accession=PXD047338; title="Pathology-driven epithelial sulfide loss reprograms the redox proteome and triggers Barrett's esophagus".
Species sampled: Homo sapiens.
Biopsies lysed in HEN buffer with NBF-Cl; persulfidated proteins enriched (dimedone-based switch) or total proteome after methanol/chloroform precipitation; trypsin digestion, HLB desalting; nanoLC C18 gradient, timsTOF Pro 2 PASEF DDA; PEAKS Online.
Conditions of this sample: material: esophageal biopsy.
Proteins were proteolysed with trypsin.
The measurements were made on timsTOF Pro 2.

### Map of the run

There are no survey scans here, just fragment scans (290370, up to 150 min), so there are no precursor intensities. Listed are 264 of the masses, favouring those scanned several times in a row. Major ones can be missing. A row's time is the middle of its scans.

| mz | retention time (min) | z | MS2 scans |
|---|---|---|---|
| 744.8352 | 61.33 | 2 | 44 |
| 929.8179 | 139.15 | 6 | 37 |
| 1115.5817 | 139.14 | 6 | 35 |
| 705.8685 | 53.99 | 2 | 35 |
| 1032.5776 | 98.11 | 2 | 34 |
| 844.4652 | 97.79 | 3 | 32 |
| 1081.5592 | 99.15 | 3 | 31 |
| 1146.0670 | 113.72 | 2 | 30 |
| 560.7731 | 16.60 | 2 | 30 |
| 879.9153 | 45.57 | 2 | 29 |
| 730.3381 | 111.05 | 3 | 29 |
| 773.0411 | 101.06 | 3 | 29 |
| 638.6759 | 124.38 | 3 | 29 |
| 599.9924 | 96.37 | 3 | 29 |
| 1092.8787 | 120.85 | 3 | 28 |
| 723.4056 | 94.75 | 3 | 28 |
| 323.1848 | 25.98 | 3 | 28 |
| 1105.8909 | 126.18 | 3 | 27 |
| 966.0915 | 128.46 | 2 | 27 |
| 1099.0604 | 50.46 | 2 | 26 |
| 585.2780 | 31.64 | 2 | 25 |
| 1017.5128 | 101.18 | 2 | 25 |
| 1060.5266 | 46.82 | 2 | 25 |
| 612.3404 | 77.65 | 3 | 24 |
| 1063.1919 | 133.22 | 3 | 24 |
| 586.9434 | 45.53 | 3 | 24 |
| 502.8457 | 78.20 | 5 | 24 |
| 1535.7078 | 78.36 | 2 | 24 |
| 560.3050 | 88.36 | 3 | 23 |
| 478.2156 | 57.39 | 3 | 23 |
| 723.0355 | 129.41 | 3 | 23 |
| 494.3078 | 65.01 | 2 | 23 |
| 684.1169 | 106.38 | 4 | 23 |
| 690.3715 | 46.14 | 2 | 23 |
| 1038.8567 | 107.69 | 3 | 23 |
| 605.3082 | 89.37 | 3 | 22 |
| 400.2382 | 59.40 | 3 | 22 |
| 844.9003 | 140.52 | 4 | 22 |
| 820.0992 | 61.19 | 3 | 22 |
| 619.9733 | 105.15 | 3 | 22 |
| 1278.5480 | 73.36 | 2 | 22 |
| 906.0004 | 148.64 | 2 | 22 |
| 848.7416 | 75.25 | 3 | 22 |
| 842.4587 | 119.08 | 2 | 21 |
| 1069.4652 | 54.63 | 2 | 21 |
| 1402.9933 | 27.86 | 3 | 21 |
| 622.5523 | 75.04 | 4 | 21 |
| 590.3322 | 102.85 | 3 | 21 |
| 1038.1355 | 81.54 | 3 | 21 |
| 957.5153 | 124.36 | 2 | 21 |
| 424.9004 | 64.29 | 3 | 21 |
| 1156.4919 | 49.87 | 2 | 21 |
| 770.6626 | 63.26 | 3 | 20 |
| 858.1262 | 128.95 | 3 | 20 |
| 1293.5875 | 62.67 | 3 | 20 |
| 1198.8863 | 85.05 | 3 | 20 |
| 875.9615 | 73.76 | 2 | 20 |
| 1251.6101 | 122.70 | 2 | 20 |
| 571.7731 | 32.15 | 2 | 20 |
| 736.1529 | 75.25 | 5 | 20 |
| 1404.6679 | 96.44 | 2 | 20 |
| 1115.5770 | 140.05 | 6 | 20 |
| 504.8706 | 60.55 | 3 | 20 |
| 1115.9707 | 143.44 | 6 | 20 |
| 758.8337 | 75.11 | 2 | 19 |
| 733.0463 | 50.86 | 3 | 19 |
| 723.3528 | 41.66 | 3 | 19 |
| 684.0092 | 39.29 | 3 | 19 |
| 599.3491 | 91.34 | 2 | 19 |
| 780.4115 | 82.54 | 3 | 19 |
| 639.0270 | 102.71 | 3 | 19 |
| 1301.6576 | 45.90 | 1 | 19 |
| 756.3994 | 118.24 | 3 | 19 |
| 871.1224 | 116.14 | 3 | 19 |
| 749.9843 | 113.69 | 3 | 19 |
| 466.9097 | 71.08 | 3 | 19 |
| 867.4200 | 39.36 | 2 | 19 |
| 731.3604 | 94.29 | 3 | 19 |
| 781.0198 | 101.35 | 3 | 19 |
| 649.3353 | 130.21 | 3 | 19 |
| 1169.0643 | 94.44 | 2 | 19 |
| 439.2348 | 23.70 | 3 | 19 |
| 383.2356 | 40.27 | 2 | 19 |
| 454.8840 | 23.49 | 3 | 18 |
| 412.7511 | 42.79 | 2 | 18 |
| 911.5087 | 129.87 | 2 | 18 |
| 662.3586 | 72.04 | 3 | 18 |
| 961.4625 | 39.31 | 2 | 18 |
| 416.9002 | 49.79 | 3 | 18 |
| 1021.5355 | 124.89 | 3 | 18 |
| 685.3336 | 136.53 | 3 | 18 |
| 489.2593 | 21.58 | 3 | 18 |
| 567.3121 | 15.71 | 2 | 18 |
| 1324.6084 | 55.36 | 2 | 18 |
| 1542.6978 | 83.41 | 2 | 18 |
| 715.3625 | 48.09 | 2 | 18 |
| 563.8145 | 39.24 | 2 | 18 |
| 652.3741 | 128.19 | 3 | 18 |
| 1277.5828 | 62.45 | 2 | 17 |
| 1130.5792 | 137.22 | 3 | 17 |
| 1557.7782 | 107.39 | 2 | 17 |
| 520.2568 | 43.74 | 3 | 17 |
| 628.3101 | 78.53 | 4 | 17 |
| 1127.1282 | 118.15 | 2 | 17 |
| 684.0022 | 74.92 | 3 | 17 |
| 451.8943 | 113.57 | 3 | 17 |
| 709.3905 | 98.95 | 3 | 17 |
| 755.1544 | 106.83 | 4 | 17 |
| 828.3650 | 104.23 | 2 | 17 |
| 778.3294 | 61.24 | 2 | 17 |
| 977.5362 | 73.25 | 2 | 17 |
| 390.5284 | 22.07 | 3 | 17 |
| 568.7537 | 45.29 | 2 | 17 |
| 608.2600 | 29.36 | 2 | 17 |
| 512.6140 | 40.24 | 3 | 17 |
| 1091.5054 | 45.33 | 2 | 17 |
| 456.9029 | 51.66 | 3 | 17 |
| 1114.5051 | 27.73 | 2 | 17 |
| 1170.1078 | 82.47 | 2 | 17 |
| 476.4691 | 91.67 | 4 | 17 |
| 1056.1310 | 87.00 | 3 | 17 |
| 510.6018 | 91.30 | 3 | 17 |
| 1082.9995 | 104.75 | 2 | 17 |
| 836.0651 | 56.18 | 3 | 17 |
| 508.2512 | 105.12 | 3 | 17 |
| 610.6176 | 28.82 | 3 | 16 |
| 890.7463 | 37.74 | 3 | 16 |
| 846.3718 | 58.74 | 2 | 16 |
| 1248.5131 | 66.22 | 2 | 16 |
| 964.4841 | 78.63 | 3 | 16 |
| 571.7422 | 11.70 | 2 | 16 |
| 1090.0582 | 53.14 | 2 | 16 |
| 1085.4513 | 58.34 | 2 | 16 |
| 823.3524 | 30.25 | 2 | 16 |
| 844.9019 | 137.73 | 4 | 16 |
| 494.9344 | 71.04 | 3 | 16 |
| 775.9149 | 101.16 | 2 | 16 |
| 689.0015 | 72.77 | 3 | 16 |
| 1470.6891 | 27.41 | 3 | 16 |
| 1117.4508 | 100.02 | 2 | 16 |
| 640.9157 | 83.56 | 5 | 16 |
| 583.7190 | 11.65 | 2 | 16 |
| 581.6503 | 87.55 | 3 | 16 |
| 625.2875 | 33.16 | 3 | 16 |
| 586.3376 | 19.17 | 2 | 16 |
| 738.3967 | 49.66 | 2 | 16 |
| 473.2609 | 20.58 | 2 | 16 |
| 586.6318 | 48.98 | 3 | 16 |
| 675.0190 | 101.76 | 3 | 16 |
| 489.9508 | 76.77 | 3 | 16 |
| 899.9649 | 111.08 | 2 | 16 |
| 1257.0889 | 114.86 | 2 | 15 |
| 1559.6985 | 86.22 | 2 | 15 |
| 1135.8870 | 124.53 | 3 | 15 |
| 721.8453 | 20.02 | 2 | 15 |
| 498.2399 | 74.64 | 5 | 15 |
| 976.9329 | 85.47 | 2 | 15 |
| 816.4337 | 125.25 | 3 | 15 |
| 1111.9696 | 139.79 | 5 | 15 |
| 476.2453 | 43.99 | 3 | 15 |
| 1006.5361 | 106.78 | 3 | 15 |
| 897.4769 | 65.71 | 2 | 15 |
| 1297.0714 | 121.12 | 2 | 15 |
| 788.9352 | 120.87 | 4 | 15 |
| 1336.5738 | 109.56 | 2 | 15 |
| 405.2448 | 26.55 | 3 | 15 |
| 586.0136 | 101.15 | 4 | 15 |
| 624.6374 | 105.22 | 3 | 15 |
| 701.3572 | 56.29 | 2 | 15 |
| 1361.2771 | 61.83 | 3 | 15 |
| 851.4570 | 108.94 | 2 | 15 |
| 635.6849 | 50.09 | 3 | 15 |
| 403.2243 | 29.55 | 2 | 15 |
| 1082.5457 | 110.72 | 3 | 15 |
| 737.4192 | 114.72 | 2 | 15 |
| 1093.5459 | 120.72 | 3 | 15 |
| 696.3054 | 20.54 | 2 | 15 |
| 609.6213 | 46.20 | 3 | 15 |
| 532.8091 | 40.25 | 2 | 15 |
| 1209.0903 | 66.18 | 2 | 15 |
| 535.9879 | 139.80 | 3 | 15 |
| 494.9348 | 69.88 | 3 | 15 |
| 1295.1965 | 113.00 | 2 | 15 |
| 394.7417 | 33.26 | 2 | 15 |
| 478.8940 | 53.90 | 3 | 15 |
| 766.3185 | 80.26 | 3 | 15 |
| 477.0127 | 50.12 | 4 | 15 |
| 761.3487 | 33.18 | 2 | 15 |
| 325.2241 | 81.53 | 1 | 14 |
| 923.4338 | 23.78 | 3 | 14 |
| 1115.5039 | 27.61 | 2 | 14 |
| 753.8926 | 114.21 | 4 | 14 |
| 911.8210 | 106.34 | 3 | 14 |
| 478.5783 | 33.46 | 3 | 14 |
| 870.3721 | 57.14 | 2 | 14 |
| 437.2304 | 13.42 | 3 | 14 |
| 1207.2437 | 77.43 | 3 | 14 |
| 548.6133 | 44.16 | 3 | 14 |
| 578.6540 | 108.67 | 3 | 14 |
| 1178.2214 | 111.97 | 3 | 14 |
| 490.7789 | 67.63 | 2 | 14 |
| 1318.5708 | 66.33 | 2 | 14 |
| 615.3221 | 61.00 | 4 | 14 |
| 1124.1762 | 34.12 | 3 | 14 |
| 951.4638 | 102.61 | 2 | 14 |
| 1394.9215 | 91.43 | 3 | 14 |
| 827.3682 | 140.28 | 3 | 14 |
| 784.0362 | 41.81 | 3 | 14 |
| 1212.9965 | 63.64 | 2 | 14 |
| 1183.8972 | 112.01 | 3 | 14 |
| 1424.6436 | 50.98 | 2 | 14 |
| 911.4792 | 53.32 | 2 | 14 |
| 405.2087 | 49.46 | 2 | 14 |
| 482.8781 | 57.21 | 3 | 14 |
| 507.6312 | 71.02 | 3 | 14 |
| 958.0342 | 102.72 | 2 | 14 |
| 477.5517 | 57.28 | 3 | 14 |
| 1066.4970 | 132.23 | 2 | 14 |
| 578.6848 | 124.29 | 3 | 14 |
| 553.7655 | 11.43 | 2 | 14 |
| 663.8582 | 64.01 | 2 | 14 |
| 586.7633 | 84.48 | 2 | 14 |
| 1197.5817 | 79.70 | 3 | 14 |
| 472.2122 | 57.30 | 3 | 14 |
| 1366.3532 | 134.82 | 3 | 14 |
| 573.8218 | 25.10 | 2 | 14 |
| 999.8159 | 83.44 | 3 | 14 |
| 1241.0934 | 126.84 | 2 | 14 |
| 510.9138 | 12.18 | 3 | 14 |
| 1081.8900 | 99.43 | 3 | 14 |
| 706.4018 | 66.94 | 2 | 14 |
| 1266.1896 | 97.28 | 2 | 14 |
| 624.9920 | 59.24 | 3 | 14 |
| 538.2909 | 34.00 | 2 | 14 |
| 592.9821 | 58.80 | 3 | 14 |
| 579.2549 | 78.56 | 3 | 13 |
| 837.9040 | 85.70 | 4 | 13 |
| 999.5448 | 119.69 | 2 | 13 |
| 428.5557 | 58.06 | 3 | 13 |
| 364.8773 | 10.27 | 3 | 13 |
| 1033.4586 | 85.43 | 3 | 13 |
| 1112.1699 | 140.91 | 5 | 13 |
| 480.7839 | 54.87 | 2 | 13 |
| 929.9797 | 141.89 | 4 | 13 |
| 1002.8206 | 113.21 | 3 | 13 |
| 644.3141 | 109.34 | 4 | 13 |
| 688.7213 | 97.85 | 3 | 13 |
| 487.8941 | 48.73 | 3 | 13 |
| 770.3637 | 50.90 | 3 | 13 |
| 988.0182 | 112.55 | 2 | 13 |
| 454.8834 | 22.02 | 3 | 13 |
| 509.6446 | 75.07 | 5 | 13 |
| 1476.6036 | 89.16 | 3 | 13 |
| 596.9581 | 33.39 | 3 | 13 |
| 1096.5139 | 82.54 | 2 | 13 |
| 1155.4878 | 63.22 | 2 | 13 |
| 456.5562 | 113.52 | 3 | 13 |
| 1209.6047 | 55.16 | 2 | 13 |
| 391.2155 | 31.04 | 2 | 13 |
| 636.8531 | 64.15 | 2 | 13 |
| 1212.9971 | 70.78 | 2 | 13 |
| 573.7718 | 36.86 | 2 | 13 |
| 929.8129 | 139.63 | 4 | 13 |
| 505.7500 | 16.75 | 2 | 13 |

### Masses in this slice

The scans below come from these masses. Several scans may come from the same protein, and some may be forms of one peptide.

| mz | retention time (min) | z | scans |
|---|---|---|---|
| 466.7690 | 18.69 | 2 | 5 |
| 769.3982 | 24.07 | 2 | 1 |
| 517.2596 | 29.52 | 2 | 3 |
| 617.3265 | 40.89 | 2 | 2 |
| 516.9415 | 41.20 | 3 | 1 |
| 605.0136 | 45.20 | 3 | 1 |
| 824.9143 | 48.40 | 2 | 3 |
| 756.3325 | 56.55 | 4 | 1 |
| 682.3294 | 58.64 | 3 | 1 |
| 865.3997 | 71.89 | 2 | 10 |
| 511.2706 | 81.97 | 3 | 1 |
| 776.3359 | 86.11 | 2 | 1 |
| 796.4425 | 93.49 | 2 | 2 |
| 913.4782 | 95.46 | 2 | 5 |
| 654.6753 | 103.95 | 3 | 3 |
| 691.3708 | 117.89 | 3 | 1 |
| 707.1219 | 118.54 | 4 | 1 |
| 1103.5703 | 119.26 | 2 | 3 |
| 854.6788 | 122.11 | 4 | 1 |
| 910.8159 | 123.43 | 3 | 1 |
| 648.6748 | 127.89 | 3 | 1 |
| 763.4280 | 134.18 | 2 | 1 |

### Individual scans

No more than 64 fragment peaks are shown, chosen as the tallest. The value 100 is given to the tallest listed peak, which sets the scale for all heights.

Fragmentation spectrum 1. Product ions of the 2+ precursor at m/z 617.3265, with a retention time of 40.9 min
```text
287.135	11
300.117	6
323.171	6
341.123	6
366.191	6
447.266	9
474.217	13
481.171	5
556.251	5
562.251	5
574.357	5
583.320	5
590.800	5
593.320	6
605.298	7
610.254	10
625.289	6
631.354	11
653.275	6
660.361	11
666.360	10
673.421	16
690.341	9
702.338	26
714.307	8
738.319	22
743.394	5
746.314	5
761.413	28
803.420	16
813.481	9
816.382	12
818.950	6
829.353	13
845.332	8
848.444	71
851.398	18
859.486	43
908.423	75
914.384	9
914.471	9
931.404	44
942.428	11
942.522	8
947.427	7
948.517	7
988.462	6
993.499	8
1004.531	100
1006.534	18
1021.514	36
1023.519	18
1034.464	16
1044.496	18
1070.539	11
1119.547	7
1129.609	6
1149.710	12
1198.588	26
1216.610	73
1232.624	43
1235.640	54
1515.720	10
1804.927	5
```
Peaks accounted for: y5 574.357; y6 673.421; y8 859.486; y9 1006.534; b9 988.462; y9-CH4SO 942.522; b10-NH3 1070.539
Suggested sequence: NLM[Oxidation]N[Deamidated]AVVQTVK
Confidence: 65%

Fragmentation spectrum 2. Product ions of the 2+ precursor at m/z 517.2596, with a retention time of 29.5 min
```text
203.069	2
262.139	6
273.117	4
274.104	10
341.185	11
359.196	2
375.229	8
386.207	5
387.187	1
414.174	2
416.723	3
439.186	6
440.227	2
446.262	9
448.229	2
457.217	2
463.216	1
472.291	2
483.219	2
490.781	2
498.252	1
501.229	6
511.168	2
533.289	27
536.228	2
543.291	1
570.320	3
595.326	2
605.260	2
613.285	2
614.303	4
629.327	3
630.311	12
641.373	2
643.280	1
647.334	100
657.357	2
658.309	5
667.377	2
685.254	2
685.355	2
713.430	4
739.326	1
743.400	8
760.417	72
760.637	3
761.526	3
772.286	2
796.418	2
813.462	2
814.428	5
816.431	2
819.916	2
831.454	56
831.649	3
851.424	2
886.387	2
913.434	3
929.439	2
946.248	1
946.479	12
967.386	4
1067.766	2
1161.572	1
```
Peaks accounted for: y2 262.139; y3 375.229; y4 446.262; y5 533.289; y6 647.334; y7 760.417; y8 831.454; y9 946.479; b2 203.069; b3 274.104; b4 387.187; b5 501.229; y6-H2O 629.327; y6-NH3 630.311; y7-NH3 743.400; y8-NH3 814.428; b5-H2O 483.219; int. NSA 273.117
Suggested sequence: SDALNSAIDK
Confidence: 99%

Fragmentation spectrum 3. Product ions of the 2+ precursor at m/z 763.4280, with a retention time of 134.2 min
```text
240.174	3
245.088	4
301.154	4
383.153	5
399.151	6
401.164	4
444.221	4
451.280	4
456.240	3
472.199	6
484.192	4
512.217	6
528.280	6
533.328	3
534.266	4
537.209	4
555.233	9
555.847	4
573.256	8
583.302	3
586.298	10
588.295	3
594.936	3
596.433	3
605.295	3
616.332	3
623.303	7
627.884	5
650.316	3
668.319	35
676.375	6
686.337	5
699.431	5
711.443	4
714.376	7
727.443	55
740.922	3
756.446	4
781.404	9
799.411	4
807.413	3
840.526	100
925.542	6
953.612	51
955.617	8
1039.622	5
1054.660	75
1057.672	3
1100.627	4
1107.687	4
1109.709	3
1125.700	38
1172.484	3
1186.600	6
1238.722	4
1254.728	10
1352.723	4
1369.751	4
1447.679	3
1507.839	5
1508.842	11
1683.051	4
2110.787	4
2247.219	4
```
Peaks accounted for: y7 727.443; y8 840.526; y9 953.612; b5 573.256; b6 686.337; b7 799.411; b4-H2O 484.192; b5-H2O 555.233; b6-H2O 668.319; b7-H2O 781.404
Suggested sequence: M[Oxidation]APWALLSPGVLVR
Confidence: 60%

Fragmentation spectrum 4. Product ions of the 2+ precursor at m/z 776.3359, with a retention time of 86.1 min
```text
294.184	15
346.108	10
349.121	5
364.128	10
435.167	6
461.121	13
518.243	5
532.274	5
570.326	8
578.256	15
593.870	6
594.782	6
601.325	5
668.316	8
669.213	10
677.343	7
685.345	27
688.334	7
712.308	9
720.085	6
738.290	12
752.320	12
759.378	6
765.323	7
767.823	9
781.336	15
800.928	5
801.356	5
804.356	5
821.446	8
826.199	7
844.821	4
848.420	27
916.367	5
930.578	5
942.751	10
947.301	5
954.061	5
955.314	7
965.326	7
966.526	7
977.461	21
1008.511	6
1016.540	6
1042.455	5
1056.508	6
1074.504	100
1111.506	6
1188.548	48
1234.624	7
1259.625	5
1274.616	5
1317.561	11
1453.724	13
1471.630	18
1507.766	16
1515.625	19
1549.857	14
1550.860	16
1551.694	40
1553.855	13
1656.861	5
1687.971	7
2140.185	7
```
Peaks accounted for: y2 294.184; y4 570.326; y5 685.345; y6 848.420; y7 977.461; y8 1074.504; y9 1188.548; y9^2 594.782; y5-NH3 668.316; y8-H2O 1056.508; y10-H2O 1317.561; b3-H2O 346.108; b8-NH3 965.326; p-NH3^2 767.823; int. PEYDYL 781.336
Suggested sequence: [Acetyl]-SSM[Oxidation]NPEYDYLFK
Confidence: 99%

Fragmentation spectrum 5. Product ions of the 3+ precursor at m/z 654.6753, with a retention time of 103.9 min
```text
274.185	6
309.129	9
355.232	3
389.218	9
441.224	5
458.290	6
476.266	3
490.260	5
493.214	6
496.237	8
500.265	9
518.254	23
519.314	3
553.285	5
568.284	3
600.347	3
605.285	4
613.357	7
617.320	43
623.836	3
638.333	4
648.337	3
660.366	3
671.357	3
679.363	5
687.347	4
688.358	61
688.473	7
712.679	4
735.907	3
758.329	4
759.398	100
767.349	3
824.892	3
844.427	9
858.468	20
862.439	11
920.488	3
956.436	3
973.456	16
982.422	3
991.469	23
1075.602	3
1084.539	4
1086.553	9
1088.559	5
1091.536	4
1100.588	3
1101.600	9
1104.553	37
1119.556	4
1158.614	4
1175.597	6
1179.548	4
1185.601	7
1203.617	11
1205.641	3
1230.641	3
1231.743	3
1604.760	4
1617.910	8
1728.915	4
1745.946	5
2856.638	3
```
Peaks accounted for: y2 274.185; y3 389.218; y4 518.254; y5 617.320; y6 688.358; y7 759.398; y8 858.468; y10 1100.588; y12^2 679.363; y13^2 735.907; y15 1745.946; b5 605.285; b7 862.439; b8 991.469; b8^2 496.237; b9 1104.553; b10 1203.617; y15-NH3 1728.915; b7-H2O 844.427; b8-H2O 973.456; b9-H2O 1086.553; b10-H2O 1185.601; int. LVAA 355.232; int. LKEE 500.265
Suggested sequence: ESQFLKEELVAAVEDVR
Confidence: 99%

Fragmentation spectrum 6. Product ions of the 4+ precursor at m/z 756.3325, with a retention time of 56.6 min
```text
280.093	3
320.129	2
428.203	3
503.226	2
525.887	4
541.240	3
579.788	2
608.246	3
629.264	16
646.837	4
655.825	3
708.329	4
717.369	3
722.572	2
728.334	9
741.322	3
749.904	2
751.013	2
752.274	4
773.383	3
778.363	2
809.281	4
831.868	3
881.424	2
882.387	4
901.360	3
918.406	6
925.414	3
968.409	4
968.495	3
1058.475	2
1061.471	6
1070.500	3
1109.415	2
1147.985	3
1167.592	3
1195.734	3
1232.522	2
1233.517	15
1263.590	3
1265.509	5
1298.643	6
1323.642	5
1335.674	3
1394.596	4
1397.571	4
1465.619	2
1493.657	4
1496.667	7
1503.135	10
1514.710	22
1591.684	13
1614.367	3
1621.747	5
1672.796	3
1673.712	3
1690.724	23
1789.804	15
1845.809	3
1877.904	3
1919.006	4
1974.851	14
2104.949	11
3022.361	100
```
Peaks accounted for: -
Suggested sequence: none found

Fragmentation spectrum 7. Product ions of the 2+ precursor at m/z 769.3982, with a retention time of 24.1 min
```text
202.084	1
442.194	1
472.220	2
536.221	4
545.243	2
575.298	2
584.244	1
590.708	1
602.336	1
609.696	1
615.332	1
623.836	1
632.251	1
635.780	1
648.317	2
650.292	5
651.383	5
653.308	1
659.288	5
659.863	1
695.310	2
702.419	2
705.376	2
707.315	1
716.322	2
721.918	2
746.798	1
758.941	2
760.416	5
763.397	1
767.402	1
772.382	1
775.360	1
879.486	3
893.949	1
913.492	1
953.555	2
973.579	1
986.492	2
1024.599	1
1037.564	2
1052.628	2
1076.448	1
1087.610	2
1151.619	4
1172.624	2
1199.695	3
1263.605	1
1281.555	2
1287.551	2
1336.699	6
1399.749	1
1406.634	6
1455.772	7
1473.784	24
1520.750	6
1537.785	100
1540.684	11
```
Against scan 2, this peptide measures about 504.28 Da heavier. Moved by the same mass: that scan's y3 to 879.486 (y7 here), y5 to 1037.564 (y9 here), y6 to 1151.619 (y10 here).
Peaks accounted for: y5 651.383; y7 879.486; y9 1037.564; y10 1151.619; b7 659.288; b8 772.382; b12 1263.605; y10-CH4SO 1087.610; y11-H2O^2 623.836; y12-NH3^2 659.863; p 1537.785
Suggested sequence: SDALNSAIDKM[Oxidation]TKK
Confidence: 90%

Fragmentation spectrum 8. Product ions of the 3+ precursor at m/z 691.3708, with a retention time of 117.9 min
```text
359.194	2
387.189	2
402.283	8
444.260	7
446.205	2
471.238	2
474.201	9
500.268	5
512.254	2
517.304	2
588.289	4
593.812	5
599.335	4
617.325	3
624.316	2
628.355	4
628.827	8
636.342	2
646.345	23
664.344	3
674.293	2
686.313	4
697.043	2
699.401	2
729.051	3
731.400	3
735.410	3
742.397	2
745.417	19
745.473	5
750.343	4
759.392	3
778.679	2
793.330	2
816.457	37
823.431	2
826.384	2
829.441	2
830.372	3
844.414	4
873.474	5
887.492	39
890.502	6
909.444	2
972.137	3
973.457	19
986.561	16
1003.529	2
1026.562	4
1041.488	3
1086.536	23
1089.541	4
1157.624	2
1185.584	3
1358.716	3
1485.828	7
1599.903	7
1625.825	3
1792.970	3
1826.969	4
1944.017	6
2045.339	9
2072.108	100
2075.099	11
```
Peaks accounted for: y3 402.283; y4 517.304; y5 646.345; y6 745.417; y7 816.457; y8 887.492; y9 986.561; y13 1485.828; b4 474.201; b7 844.414; b8 973.457; b9 1086.536; b11^2 628.827; b12^2 664.344; y17-NH3 1944.017; a4 446.205; int. KEE 387.189; int. LKEE 500.268
Suggested sequence: [Glu->pyro-Glu]-ESQFLKEELVAAVEDVRK
Confidence: 70%

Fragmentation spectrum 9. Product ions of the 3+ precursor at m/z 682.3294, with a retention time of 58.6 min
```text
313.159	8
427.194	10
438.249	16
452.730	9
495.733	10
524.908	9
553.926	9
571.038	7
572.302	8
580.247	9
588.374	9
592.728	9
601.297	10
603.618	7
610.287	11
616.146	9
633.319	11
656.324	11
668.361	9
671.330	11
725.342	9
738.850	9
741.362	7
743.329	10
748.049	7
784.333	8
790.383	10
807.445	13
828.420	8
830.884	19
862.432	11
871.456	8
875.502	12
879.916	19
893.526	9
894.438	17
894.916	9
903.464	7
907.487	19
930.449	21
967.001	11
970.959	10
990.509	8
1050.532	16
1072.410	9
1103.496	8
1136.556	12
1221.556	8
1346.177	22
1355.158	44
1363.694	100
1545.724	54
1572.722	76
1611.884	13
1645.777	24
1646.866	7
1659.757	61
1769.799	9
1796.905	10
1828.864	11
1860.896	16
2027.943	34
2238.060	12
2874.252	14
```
Peaks accounted for: y5 588.374; y8 907.487; y10^2 601.297; y13 1545.724; y15^2 879.916; y16^2 930.449
Suggested sequence: NATNVEQSFM[Oxidation]TM[Oxidation]AAEIKK
Confidence: 90%

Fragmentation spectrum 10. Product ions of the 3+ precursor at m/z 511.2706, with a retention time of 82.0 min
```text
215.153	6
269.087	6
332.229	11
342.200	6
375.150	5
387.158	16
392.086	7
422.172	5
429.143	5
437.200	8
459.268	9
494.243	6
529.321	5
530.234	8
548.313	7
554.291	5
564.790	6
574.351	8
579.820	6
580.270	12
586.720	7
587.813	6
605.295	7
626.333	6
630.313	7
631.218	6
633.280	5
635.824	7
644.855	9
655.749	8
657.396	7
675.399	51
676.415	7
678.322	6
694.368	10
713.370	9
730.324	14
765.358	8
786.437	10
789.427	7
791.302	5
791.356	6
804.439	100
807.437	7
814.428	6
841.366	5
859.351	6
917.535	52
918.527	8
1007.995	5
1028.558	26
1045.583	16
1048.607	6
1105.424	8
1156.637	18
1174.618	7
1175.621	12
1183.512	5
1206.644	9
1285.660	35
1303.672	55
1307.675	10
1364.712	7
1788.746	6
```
Peaks accounted for: y3 332.229; y5 574.351; y6 675.399; y7 804.439; y8 917.535; y8^2 459.268; y9 1045.583; y10 1174.618; y10^2 587.813; y11 1303.672; y6-H2O 657.396; y7-H2O 786.437; y9-NH3 1028.558; y10-H2O 1156.637; y11-H2O 1285.660; b10-NH3 1183.512
Suggested sequence: DLEEQIETELGKK
Confidence: 99%

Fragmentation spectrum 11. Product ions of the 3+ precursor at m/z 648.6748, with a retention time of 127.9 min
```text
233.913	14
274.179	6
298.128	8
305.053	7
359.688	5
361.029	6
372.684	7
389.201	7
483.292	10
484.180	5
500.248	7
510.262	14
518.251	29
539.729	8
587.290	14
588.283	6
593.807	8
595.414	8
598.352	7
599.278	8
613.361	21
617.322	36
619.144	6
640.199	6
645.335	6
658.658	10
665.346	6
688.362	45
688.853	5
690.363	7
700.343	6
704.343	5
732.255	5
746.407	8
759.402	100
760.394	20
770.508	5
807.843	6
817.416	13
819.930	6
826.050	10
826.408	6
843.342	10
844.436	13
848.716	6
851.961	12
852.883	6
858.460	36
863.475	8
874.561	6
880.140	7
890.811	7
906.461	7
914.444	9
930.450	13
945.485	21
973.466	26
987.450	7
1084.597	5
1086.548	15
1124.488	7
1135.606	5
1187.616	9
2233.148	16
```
Peaks accounted for: y4 518.251; y5 617.322; y6 688.362; y7 759.402; y8 858.460; b5 587.290; b7 844.436; b8 973.466; b9 1086.548; y4-H2O 500.248; b7-H2O 826.408
Suggested sequence: [Glu->pyro-Glu]-ESQFLKEELVAAVEDVR
Confidence: 50%

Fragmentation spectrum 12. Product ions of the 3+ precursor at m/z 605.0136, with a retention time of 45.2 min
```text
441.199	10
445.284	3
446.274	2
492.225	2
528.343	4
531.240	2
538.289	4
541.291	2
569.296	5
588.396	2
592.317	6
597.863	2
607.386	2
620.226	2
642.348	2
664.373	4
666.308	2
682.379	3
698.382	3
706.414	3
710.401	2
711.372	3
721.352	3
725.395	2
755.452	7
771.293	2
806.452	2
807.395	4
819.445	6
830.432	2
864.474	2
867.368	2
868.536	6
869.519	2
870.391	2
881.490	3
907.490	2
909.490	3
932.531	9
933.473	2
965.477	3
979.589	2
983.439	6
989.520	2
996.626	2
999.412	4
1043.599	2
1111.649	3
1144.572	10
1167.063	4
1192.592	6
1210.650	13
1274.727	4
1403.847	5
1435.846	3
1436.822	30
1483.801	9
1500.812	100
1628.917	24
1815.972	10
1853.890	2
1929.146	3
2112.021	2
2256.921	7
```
Peaks accounted for: y4 445.284; y5 592.317; y7 819.445; y8 932.531; y11 1274.727; y13 1500.812; y14 1628.917; b8 881.490; y7-CH4SO 755.452; y8-CH4SO 868.536; y9-CH4SO 996.626; y9-NH3 1043.599; y10-CH4SO 1111.649; y13-CH4SO 1436.822; y13-NH3 1483.801; y14-NH3^2 806.452; b8-NH3 864.474; int. PEVD 441.199
Suggested sequence: ALKPEVDKLNIM[Oxidation]AAKR
Confidence: 90%

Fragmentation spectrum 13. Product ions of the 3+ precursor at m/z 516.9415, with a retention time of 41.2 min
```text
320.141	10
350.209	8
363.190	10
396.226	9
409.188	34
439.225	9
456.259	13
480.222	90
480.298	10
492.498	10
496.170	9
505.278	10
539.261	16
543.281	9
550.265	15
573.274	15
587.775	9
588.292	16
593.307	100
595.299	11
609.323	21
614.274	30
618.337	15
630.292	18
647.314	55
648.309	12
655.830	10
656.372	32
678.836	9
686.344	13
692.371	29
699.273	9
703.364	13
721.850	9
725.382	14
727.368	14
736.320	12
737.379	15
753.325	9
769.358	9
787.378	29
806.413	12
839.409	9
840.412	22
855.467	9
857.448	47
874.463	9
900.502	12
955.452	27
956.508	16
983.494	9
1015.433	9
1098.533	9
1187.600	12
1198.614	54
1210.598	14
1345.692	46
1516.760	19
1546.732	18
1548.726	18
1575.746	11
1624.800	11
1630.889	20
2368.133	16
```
Peaks accounted for: y3 409.188; y4 480.222; y5 593.307; y6 692.371; y7 806.413; b4 543.281; b5 656.372; b7 857.448; b8 956.508; b6-H2O 725.382; b7-NH3 840.412
Suggested sequence: KREELSNVLAAM[Dioxidation]R
Confidence: 90%

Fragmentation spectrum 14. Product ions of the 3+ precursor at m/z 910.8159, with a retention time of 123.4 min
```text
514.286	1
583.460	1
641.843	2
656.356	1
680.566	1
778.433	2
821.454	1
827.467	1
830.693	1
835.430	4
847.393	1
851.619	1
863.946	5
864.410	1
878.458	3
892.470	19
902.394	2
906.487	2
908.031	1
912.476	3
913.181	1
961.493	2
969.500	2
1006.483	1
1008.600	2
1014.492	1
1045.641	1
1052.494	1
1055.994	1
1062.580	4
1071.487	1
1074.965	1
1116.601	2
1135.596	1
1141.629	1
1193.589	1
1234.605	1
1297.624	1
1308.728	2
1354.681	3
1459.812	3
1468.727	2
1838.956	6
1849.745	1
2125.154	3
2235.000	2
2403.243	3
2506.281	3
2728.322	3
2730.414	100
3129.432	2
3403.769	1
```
Peaks accounted for: y8 892.470; y10 1062.580; b8 878.458; b10 1135.596; b13 1468.727; b17 1838.956; y22-H2O^2 1193.589; p 2730.414
Suggested sequence: KVVDYTTAKEFADSLGIPFLETSAK
Confidence: 90%

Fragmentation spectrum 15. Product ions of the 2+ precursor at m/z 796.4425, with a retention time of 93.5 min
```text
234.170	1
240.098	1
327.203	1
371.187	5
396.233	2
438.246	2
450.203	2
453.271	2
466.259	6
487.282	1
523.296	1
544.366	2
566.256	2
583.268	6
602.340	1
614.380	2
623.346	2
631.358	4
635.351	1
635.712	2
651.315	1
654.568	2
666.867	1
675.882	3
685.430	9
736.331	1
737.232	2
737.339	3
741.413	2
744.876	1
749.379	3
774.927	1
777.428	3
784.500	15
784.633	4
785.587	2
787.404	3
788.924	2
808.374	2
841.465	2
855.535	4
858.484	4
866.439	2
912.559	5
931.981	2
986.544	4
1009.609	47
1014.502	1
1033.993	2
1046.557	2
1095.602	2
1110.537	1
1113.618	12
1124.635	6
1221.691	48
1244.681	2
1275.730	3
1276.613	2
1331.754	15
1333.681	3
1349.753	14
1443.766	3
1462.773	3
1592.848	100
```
Peaks accounted for: y7 685.430; y8 784.500; y9 855.535; y10 912.559; y11 1009.609; y12 1124.635; y13 1221.691; y14 1349.753; b3 371.187; b5 583.268; b7 737.339; b8 808.374; y13-H2O^2 602.340; y14-H2O 1331.754; y14-NH3^2 666.867; int. AAAI 327.203
Suggested sequence: LEQPDPGAVAAAAILR
Confidence: 99%

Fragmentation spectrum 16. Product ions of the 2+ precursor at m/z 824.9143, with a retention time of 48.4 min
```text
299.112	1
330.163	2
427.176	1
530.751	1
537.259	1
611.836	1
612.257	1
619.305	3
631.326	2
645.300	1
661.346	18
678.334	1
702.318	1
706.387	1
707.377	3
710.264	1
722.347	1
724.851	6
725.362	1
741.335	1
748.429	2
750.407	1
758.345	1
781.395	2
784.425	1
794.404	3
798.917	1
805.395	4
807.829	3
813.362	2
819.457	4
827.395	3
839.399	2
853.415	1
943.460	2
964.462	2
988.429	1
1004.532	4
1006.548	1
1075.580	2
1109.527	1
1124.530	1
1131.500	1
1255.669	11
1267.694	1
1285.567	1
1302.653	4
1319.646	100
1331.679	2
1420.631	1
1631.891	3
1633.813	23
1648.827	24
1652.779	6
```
Peaks accounted for: y7 706.387; y8 819.457; y10 1004.532; y11 1075.580; y13 1319.646; y14^2 724.851; y15^2 781.395; b3 330.163; b6 645.300; b7 702.318; b9 943.460; y13-CH4SO 1255.669; y13-NH3 1302.653; p 1648.827
Suggested sequence: SLEPM[Oxidation]AGQLSNSVATK
Confidence: 99%

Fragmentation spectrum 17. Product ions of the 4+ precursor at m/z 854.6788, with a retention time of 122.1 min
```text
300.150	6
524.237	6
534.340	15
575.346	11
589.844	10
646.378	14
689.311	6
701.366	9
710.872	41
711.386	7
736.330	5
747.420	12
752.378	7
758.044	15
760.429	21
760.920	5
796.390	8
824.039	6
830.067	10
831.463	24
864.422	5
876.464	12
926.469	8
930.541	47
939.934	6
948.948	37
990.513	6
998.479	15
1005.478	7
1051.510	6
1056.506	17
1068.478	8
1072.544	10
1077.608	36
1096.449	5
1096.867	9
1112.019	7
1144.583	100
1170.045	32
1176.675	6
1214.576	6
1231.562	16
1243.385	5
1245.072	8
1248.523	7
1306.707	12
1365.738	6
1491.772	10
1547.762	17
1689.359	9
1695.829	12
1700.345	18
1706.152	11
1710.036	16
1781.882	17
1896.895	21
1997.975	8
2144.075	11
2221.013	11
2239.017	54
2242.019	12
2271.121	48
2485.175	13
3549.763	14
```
Peaks accounted for: y5 575.346; y6 646.378; y7 747.420; y8 876.464; y9 990.513; y11 1144.583; y14 1547.762; y16 1781.882; y17 1896.895; y17^2 948.948; y18^2 998.479; y21^2 1170.045; b5 534.340; b7 760.429; b8 831.463; b9 930.541; b10 1077.608; b11 1176.675; b13^2 710.872; b19 2144.075; b19^2 1072.544; b20^3 758.044; y17-H2O^2 939.934; y20-NH3^2 1112.019; b18-H2O 1997.975
Suggested sequence: LHLGIPEAVFVEDVDSFM[Oxidation]KQPGNETADTVLK
Confidence: 99%

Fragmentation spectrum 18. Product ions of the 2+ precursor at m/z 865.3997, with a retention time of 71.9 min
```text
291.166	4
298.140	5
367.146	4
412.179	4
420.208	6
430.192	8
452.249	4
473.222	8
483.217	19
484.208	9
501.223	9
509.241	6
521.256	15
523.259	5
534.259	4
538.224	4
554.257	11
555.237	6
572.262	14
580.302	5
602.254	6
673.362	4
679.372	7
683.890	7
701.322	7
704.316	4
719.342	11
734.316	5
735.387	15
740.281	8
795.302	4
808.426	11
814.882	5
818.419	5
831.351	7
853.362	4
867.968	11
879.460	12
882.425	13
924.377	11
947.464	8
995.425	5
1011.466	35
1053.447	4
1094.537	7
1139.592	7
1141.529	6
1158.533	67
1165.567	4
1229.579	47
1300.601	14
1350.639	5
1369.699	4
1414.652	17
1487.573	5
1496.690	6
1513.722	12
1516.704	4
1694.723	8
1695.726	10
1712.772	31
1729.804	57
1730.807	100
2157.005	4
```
Peaks accounted for: y3 291.166; y4 420.208; y5 521.256; y7 735.387; y8 882.425; y9 1011.466; y10 1158.533; y11 1229.579; y12 1300.601; y13 1414.652; y14 1513.722; b4 430.192; b5 501.223; b6 572.262; b7 719.342; b9 995.425; y8-CH4SO 818.419; y9-CH4SO 947.464; y10-CH4SO 1094.537; y11-CH4SO 1165.567; y14-NH3 1496.690; b3-H2O 298.140; b4-H2O 412.179; b5-H2O 483.217; b5-NH3 484.208; b6-H2O 554.257; b6-NH3 555.237; b7-H2O 701.322; b8-NH3 831.351; p 1729.804; p iso1 1730.807
Suggested sequence: ESVNAAFEM[Oxidation]TLTEGSK
Confidence: 99%

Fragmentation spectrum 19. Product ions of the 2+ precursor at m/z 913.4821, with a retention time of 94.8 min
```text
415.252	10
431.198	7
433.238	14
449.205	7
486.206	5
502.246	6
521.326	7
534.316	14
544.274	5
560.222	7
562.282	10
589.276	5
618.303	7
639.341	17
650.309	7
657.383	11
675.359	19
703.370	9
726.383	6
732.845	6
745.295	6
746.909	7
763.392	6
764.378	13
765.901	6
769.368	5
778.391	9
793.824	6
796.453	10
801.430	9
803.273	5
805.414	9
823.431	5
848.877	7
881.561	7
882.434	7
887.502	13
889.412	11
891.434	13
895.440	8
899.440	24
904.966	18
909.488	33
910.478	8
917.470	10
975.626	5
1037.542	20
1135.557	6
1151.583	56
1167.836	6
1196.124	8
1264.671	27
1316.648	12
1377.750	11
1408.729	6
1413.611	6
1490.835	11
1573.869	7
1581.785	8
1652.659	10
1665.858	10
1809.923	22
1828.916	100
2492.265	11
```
Peaks accounted for: y7 909.488; y8 1037.542; y9 1151.583; y10 1264.671; y11 1377.750; y12 1490.835; y13^2 796.453; b4 449.205; b5 562.282; b8 917.470; y3-NH3 433.238; y13-H2O 1573.869; b4-H2O 431.198; b5-H2O 544.274; p-NH3^2 904.966; int. STLL 415.252
Suggested sequence: M[Oxidation]STLLINQPQYAW[Trp->Kynurenin]LK
Confidence: 80%

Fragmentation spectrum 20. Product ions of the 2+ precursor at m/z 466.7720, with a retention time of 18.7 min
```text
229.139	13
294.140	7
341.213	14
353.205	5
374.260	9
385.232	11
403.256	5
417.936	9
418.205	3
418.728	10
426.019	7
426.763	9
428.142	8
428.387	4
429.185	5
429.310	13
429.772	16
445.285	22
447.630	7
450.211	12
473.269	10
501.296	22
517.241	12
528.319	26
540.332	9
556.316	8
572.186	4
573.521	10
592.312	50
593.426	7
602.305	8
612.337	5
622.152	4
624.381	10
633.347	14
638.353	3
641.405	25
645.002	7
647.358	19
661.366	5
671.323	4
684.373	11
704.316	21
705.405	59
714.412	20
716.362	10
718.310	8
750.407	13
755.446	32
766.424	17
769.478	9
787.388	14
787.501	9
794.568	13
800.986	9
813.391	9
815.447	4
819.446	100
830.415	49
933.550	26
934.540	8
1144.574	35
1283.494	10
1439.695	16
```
Compared with scan 12, this peptide measures about 880.49 Da lighter. Shared peaks include that scan's y4, y5 and y7.
Peaks accounted for: y4 445.285; y5 592.312; y6 705.405; y6^2 353.205; y7 819.446; b3 341.213; y5-CH4SO 528.319; y6-CH4SO 641.405; y7-CH4SO 755.446
Suggested sequence: LNIM[Oxidation]AAKR
Confidence: 95%

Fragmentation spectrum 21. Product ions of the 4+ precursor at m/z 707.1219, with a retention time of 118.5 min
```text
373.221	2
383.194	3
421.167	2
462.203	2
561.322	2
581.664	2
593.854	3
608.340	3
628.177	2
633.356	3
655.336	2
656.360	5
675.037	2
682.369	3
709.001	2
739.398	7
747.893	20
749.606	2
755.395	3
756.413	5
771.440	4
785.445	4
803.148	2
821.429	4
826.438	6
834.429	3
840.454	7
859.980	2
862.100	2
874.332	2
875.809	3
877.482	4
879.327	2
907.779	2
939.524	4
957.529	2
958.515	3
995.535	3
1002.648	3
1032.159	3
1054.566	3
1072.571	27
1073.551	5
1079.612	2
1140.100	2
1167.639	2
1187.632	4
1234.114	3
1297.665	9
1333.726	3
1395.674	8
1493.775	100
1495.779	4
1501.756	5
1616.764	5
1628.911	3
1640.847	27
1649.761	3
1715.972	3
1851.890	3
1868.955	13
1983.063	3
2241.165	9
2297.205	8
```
Peaks accounted for: y10 1297.665; y12 1493.775; y13 1640.847; y14^2 877.482; y15 1868.955; y19 2297.205; y22^3 875.809; b9 957.529; b10 1072.571; y6-H2O 821.429; y19-H2O^2 1140.100; b4-H2O 383.194; b6-H2O 608.340; b7-H2O 755.395; b8-H2O 826.438; b9-H2O 939.524; b10-H2O 1054.566; b11-H2O 1167.639; b14-NH3^2 756.413; int. KPF 373.221; int. PVTNKD 655.336
Suggested sequence: EATVKPFAIDIFPVTNKDFRDFVR
Confidence: 90%

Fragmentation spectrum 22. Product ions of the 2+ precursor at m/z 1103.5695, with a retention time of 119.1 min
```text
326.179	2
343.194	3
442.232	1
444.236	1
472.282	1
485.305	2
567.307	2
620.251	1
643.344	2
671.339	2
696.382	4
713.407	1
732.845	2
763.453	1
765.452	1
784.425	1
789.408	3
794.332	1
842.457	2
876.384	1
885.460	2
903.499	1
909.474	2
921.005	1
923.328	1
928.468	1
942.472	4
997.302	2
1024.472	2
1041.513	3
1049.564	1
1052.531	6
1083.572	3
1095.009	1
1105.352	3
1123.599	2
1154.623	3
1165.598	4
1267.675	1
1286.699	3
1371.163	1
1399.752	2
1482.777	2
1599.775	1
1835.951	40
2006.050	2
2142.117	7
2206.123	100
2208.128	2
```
Peaks accounted for: y7 765.452; y10 1052.531; y11 1165.598; y17 1835.951; y19 2006.050; b6 567.307; b9 942.472; b10 1041.513; b11 1154.623; b16 1599.775; y17-H2O^2 909.474; p 2206.123
Suggested sequence: AEGIPVEM[Oxidation]VVIGDDSAFTVLK
Confidence: 90%

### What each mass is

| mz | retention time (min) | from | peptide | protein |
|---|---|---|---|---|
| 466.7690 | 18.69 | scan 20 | LNIM[Oxidation]AAKR | CTNNA1 |
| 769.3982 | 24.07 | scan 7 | SDALNSAIDKM[Oxidation]TKK | CTNNA1 |
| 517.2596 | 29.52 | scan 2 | SDALNSAIDK | CTNNA1 |
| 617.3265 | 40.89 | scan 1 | NLM[Oxidation]N[Deamidated]AVVQTVK (uncertain) | CTNNA1 (or a close relative), if the peptide is right |
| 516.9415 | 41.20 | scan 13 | KREELSNVLAAM[Dioxidation]R | RPL36 |
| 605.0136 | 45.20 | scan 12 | ALKPEVDKLNIM[Oxidation]AAKR | CTNNA1 |
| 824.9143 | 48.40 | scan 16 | SLEPM[Oxidation]AGQLSNSVATK | EDC4 |
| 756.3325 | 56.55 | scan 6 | not assigned | - |
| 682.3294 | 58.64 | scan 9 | NATNVEQSFM[Oxidation]TM[Oxidation]AAEIKK | RAB1A |
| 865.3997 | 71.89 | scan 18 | ESVNAAFEM[Oxidation]TLTEGSK | ECHS1 |
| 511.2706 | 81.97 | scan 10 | DLEEQIETELGKK | CCDC22 |
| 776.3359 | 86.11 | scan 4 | [Acetyl]-SSM[Oxidation]NPEYDYLFK | RAB1A |
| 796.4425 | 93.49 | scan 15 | LEQPDPGAVAAAAILR | TKFC |
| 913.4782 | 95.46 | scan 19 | M[Oxidation]STLLINQPQYAW[Trp->Kynurenin]LK (uncertain) | ALDH7A1, if the peptide is right |
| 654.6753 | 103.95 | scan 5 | ESQFLKEELVAAVEDVR | CTNNA1 |
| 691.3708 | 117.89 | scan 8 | [Glu->pyro-Glu]-ESQFLKEELVAAVEDVRK (uncertain) | CTNNA1, if the peptide is right |
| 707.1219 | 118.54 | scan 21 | EATVKPFAIDIFPVTNKDFRDFVR | SUMF2 |
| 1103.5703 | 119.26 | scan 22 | AEGIPVEM[Oxidation]VVIGDDSAFTVLK | TKFC |
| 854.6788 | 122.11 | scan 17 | LHLGIPEAVFVEDVDSFM[Oxidation]KQPGNETADTVLK | VBP1 |
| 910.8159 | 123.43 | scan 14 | KVVDYTTAKEFADSLGIPFLETSAK | RAB1A |
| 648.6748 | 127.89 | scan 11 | [Glu->pyro-Glu]-ESQFLKEELVAAVEDVR (only a guess) | CTNNA1, if the peptide is right |
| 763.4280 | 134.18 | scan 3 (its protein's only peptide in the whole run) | M[Oxidation]APWALLSPGVLVR (uncertain) | ZDHHC12, if the peptide is right (rests on one peptide) |

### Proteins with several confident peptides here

- Scans 2, 5, 7, 12 and 20: 5 peptides of Catenin alpha-1 (CTNNA1, P35221). These scans cover residues 82-98, 179-194 and 361-374 of its 906 residues. Scans 1, 8 and 11 may belong here too.
- Scans 4, 9 and 14: 3 peptides of Ras-related protein Rab-1A (RAB1A, P62820). These scans cover residues 2-13 and 132-174 of its 205 residues.
- Scans 15 and 22: 2 peptides of Triokinase/FMN cyclase (TKFC, Q3LXA3). These scans cover residues 127-147 and 552-567 of its 575 residues.